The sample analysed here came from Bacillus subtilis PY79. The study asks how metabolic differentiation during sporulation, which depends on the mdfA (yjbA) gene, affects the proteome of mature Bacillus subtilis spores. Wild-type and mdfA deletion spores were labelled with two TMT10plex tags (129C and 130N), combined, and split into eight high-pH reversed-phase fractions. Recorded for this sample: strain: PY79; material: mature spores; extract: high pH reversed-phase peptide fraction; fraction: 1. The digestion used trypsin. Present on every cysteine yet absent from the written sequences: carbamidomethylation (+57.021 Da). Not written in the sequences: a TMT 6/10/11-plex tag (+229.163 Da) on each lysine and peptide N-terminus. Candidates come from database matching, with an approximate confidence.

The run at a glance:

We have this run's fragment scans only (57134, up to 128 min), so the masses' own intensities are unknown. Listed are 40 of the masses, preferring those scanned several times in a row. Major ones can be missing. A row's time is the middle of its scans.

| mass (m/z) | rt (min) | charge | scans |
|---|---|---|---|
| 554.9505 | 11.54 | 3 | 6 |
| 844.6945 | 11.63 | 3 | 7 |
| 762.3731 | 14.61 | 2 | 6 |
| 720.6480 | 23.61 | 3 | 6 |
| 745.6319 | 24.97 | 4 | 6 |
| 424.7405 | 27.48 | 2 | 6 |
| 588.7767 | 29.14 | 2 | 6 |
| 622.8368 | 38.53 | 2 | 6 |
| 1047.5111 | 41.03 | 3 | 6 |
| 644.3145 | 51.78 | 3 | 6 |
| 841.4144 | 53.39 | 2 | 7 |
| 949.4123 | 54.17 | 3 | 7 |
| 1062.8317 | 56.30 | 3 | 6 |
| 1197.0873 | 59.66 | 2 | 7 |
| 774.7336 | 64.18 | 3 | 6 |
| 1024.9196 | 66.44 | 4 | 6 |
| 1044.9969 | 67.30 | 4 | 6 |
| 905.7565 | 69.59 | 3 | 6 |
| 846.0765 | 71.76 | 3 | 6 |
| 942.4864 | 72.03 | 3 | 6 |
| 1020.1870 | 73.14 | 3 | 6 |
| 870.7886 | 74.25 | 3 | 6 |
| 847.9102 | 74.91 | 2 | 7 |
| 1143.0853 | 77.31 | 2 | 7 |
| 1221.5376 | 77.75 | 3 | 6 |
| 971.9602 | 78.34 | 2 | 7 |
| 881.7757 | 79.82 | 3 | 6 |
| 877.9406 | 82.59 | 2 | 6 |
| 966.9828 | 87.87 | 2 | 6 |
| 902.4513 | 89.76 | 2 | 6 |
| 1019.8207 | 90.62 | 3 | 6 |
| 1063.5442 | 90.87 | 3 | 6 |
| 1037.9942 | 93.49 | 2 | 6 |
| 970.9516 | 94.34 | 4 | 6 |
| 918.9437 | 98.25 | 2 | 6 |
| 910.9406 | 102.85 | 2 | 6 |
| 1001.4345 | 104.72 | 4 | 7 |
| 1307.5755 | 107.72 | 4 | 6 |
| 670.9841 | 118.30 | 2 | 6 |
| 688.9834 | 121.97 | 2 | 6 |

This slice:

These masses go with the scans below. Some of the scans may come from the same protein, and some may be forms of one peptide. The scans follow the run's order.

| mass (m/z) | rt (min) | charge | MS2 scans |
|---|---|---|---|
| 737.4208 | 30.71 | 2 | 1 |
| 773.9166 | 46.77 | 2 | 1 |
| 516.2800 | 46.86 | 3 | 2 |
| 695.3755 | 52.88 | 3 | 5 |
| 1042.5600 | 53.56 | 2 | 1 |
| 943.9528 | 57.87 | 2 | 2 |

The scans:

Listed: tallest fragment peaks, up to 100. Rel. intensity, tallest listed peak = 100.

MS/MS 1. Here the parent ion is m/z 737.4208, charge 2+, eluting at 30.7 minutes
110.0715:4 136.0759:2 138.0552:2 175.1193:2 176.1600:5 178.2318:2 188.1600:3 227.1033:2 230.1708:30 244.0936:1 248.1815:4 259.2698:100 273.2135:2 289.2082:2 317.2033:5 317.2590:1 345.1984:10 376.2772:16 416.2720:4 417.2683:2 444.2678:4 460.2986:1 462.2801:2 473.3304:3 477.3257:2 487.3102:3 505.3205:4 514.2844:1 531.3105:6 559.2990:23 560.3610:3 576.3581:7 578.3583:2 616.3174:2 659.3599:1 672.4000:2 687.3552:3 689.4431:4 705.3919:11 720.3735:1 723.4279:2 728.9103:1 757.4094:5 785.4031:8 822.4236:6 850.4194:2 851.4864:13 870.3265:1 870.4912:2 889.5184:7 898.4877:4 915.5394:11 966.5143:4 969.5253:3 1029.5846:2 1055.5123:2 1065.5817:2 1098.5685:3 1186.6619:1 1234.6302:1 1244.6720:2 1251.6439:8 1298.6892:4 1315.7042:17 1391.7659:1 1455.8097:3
Putative IDs:
#1 SQNPELAEK (almost certain)
From: Peptide deformylase 2 (defB, Q45495)
Ions assigned:
376.2772 y1 +K
505.3205 y2 +E
576.3581 y3 +A
689.4431 y4 +L
915.5394 y6 +PE
1029.5846 y7 +N
317.2033 b1 +S
785.4031 b5
898.4877 b6 +L
969.5253 b7 +A
1098.5685 b8 +E
487.3102 y2-H2O
289.2082 a1
417.2683 a2
531.3105 a3
757.4094 a5
870.4912 a6
728.9103 precursor-NH3²⁺
230.1708 cleaved tag

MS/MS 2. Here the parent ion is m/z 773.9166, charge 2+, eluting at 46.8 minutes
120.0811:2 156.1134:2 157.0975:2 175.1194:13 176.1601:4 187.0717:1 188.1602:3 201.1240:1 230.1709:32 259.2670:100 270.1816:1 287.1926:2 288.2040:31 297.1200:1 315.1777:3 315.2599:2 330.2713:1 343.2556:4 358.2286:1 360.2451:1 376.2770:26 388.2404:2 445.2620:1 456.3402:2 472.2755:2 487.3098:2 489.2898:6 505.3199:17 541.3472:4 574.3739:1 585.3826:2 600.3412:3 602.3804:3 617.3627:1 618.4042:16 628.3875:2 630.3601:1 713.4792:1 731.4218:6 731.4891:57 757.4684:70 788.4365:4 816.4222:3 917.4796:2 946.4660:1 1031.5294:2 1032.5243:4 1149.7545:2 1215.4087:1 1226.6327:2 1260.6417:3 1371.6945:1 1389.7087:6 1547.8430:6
Putative IDs:
#1 GTTLEGENIDIR (almost certain)
From: Peptide deformylase 2 (defB, Q45495)
Ions assigned:
175.1194 y1 +R
288.2040 y2 +I
630.3601 y5 +NID
816.4222 y7 +GE
1260.6417 y11
287.1926 b1 +G
388.2404 b2 +T
489.2898 b3 +T
602.3804 b4 +L
731.4218 b5 +E
788.4365 b6 +G
917.4796 b7 +E
1031.5294 b8 +N
360.2451 a2
574.3739 a4
230.1709 cleaved tag

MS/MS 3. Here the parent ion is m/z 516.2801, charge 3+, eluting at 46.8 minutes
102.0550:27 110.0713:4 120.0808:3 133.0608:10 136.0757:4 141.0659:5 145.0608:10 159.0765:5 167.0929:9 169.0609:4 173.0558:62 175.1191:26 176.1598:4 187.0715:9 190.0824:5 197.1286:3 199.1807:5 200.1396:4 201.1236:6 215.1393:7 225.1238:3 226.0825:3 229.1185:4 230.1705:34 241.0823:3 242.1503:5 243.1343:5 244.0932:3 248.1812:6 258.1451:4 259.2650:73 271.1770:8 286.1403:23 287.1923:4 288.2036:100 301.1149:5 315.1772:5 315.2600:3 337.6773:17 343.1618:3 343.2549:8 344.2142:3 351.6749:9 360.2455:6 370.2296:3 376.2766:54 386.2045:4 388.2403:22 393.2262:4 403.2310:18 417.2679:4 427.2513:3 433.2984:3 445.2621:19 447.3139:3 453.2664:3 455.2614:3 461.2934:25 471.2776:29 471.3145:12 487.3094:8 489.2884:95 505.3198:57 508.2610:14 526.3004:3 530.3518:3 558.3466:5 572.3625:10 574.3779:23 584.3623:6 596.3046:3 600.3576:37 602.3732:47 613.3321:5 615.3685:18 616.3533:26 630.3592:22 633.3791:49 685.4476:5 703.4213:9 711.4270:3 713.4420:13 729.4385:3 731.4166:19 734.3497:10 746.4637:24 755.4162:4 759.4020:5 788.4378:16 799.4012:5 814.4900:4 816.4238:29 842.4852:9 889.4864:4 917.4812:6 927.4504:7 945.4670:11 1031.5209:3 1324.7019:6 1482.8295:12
Same neutral mass as scan 2, in a different charge state and at about the same time. Recurring here: that scan's b5, b6, b7, b8, y1, y2, y5 and y7.
Putative IDs:
#1 GTTLEGENIDIR (almost certain)
From: Peptide deformylase 2 (defB, Q45495)
Ions assigned:
175.1191 y1 +R
288.2036 y2 +I
403.2310 y3 +D
630.3592 y5 +NI
759.4020 y6 +E
816.4238 y7 +G
945.4670 y8 +E
287.1923 b1 +G
388.2403 b2 +T
489.2884 b3 +T
602.3732 b4 +L
731.4166 b5 +E
788.4378 b6 +G
917.4812 b7 +E
1031.5209 b8 +N
271.1770 y2-NH3
386.2045 y3-NH3
613.3321 y5-NH3
799.4012 y7-NH3
927.4504 y8-H2O
370.2296 b2-H2O
471.2776 b3-H2O
584.3623 b4-H2O
360.2455 a2
461.2934 a3
574.3779 a4
703.4213 a5
889.4864 a7
301.1149 int. GEN
343.1618 int. NID
102.0550 immonium E
230.1705 cleaved tag

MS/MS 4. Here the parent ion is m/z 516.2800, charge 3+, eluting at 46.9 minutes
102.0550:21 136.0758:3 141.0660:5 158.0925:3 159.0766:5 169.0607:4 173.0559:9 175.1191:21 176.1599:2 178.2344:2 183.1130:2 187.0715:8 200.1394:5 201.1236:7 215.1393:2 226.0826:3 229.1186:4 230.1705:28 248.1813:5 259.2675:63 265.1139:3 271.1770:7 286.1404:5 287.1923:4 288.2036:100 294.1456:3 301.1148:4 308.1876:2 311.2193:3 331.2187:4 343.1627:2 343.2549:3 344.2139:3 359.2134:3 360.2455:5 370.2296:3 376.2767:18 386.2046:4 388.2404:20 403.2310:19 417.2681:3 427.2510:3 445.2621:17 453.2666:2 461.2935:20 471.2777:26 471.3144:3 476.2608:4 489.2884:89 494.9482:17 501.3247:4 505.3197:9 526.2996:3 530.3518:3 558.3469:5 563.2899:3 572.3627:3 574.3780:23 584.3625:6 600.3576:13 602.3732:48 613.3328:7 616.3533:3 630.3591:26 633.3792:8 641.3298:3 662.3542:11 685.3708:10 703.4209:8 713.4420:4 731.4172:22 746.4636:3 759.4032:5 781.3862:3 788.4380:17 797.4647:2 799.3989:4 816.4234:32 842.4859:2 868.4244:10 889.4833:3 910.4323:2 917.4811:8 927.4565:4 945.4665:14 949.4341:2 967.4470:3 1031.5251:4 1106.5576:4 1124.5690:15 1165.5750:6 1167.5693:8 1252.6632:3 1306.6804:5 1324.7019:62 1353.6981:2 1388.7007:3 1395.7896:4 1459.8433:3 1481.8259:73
Same precursor as scan 3 and at about the same time. The peaks in common include scan 3's b8, y1, y2, y3, y5, y6, y7 and y8.
Putative IDs:
#1 GTTLEGENIDIR (almost certain)
From: Peptide deformylase 2 (defB, Q45495)
Ions assigned:
175.1191 y1 +R
288.2036 y2 +I
403.2310 y3 +D
630.3591 y5 +NI
759.4032 y6 +E
816.4234 y7 +G
945.4665 y8 +E
287.1923 b1 +G
388.2404 b2 +T
489.2884 b3 +T
602.3732 b4 +L
731.4172 b5 +E
788.4380 b6 +G
917.4811 b7 +E
1031.5251 b8 +N
158.0925 y1-NH3
271.1770 y2-NH3
386.2046 y3-NH3
613.3328 y5-NH3
799.3989 y7-NH3
927.4565 y8-H2O
370.2296 b2-H2O
471.2777 b3-H2O
584.3625 b4-H2O
360.2455 a2
461.2935 a3
574.3780 a4
703.4209 a5
889.4833 a7
159.0766 int. EG-CO
169.0607 int. EG-H2O
187.0715 int. EG
201.1236 int. ID-CO
215.1393 int. TL
229.1186 int. ID
301.1148 int. GEN
343.1627 int. NID
102.0550 immonium E
230.1705 cleaved tag

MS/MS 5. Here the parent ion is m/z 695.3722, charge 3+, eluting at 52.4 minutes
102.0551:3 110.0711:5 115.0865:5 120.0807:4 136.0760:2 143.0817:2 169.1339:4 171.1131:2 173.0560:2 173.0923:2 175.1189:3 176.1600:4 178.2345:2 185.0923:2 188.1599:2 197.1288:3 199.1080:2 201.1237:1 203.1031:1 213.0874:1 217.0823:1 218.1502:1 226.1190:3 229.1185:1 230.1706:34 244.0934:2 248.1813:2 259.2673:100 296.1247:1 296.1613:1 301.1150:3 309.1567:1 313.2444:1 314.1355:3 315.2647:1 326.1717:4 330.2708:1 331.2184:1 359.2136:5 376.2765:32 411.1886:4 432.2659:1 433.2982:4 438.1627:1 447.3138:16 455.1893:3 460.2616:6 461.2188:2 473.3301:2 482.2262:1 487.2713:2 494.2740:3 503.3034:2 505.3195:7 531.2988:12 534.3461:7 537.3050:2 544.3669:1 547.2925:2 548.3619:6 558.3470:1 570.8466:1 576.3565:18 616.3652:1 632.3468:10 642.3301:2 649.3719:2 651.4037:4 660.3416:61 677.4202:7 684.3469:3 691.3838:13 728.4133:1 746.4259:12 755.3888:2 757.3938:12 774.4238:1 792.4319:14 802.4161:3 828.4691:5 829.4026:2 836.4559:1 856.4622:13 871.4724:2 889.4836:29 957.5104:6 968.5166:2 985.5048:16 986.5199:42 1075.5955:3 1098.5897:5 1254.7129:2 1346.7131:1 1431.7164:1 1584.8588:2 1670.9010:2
Putative IDs:
#1 ETAEPVELPPTDAEK (highly likely)
From: Peptide deformylase 2 (defB, Q45495)
Ions assigned:
376.2765 y1 +K
505.3195 y2 +E
576.3565 y3 +A
691.3838 y4 +D
792.4319 y5 +T
889.4836 y6 +P
359.2136 b1 +E
460.2616 b2 +T
531.2988 b3 +A
660.3416 b4 +E
757.3938 b5 +P
856.4622 b6 +V
985.5048 b7 +E
1098.5897 b8 +L
558.3470 y3-H2O
774.4238 y5-H2O
871.4724 y6-H2O
642.3301 b4-H2O
331.2184 a1
432.2659 a2
503.3034 a3
632.3468 a4
828.4691 a6
957.5104 a7
169.1339 int. PV-CO
171.1131 int. PT-CO
173.0923 int. TA
197.1288 int. PV
199.1080 int. PT
201.1237 int. VE-CO
217.0823 int. TD
229.1185 int. VE
296.1247 int. PTD-H2O
296.1613 int. PPT
314.1355 int. PTD
326.1717 int. EPV
411.1886 int. PPTD
482.2262 int. PPTDA
102.0551 immonium E
230.1706 cleaved tag

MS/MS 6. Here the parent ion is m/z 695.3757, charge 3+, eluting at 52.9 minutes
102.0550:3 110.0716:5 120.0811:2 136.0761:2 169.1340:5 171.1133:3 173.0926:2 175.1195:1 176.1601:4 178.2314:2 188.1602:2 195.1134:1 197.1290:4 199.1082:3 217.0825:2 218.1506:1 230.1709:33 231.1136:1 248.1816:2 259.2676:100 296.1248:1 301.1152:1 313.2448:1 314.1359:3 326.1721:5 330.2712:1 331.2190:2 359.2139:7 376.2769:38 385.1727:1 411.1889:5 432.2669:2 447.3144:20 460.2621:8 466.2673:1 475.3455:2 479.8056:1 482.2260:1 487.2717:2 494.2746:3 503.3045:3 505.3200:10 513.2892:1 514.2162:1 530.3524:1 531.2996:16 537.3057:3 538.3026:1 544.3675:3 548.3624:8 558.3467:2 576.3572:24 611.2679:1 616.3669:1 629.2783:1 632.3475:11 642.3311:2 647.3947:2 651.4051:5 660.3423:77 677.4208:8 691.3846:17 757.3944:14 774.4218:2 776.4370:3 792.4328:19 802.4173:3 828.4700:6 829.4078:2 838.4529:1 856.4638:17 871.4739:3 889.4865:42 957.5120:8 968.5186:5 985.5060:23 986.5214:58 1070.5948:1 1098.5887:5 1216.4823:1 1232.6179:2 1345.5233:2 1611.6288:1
The same precursor as scan 5. Recurring here: scan 5's b7, b8, y1, y2, y3, y4, y5 and y6.
Putative IDs:
#1 ETAEPVELPPTDAEK (almost certain)
From: Peptide deformylase 2 (defB, Q45495)
Ions assigned:
376.2769 y1 +K
505.3200 y2 +E
576.3572 y3 +A
691.3846 y4 +D
792.4328 y5 +T
889.4865 y6 +P
359.2139 b1 +E
460.2621 b2 +T
531.2996 b3 +A
660.3423 b4 +E
757.3944 b5 +P
856.4638 b6 +V
985.5060 b7 +E
1098.5887 b8 +L
558.3467 y3-H2O
774.4218 y5-H2O
871.4739 y6-H2O
513.2892 b3-H2O
642.3311 b4-H2O
838.4529 b6-H2O
331.2190 a1
432.2669 a2
503.3045 a3
632.3475 a4
828.4700 a6
957.5120 a7
1070.5948 a8
169.1340 int. PV-CO
171.1133 int. PT-CO
173.0926 int. TA
195.1134 int. PP
197.1290 int. PV
199.1082 int. PT
217.0825 int. TD
296.1248 int. PTD-H2O
314.1359 int. PTD
326.1721 int. EPV
385.1727 int. PTDA
411.1889 int. PPTD
482.2260 int. PPTDA
514.2162 int. PTDAE
611.2679 int. PPTDAE
102.0550 immonium E
230.1709 cleaved tag

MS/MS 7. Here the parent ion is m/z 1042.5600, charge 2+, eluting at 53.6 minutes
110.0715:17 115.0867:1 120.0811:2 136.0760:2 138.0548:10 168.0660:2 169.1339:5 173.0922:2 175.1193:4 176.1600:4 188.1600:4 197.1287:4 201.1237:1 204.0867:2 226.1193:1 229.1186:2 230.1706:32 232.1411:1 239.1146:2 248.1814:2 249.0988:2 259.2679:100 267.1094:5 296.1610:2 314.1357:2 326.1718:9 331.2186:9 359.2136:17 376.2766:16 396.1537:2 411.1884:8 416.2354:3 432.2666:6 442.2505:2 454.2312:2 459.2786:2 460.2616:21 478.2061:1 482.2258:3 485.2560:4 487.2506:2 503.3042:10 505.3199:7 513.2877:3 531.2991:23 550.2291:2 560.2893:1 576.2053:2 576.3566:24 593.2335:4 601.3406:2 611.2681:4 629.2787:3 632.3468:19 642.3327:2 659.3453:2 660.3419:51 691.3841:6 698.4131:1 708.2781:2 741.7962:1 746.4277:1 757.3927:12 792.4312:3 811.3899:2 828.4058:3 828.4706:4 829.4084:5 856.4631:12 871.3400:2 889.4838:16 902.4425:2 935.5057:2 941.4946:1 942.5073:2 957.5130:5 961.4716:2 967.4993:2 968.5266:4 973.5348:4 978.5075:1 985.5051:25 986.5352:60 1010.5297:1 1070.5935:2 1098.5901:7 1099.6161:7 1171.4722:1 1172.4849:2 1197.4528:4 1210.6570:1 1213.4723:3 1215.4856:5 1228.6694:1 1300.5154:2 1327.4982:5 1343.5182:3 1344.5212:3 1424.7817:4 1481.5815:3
The same neutral mass as scan 6, at another charge. The peaks in common include that scan's b7, b8, y1, y2, y3, y4, y5 and y6.
Putative IDs:
#1 ETAEPVELPPTDAEK (almost certain)
From: Peptide deformylase 2 (defB, Q45495)
Ions assigned:
376.2766 y1 +K
505.3199 y2 +E
576.3566 y3 +A
691.3841 y4 +D
792.4312 y5 +T
889.4838 y6 +P
986.5352 y7 +P
1099.6161 y8 +L
1228.6694 y9 +E
1424.7817 y11 +PV
359.2136 b1 +E
460.2616 b2 +T
531.2991 b3 +A
660.3419 b4 +E
757.3927 b5 +P
856.4631 b6 +V
985.5051 b7 +E
1098.5901 b8 +L
968.5266 y7-H2O
485.2560 y7-NH3²⁺
1210.6570 y9-H2O
442.2505 b2-H2O
513.2877 b3-H2O
642.3327 b4-H2O
967.4993 b7-H2O
331.2186 a1
432.2666 a2
503.3042 a3
632.3468 a4
828.4706 a6
957.5130 a7
1070.5935 a8
169.1339 int. PV-CO
173.0922 int. TA
197.1287 int. PV
201.1237 int. VE-CO
229.1186 int. VE
296.1610 int. PPT
314.1357 int. PTD
326.1718 int. EPV
411.1884 int. PPTD
482.2258 int. PPTDA
611.2681 int. PPTDAE
230.1706 cleaved tag

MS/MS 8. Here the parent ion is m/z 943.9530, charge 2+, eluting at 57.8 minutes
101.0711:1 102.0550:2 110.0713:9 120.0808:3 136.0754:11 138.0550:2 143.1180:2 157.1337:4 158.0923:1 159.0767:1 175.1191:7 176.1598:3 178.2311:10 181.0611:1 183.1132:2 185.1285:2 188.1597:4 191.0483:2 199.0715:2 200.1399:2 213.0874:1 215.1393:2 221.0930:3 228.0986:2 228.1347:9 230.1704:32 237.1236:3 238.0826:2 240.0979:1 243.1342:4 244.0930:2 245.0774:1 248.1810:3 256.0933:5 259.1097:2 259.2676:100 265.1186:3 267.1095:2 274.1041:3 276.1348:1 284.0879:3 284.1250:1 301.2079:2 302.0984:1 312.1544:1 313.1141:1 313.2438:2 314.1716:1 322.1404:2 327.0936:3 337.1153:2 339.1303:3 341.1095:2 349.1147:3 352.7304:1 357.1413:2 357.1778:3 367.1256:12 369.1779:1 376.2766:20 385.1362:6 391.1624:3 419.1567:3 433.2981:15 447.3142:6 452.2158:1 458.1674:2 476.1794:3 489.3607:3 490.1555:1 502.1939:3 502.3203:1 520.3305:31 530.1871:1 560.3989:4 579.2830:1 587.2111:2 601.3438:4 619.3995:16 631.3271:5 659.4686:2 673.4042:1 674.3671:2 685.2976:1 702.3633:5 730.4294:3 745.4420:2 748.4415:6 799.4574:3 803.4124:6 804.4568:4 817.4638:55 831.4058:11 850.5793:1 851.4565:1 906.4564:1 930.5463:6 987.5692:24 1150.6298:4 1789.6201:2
Putative IDs: no confident match

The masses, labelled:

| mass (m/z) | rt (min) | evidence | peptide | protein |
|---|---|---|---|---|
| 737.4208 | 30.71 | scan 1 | SQNPELAEK | defB |
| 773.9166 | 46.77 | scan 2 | GTTLEGENIDIR | defB |
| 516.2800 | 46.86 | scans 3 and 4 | GTTLEGENIDIR | defB |
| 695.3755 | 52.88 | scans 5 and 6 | ETAEPVELPPTDAEK | defB |
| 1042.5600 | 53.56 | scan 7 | ETAEPVELPPTDAEK | defB |
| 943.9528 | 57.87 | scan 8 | unknown | - |

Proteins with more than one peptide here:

- Scans 1, 2, 3, 4, 5, 6 and 7: 3 peptides of Peptide deformylase 2 (defB, Q45495). These scans cover residues 17-31, 44-52 and 131-142 of its 184 residues.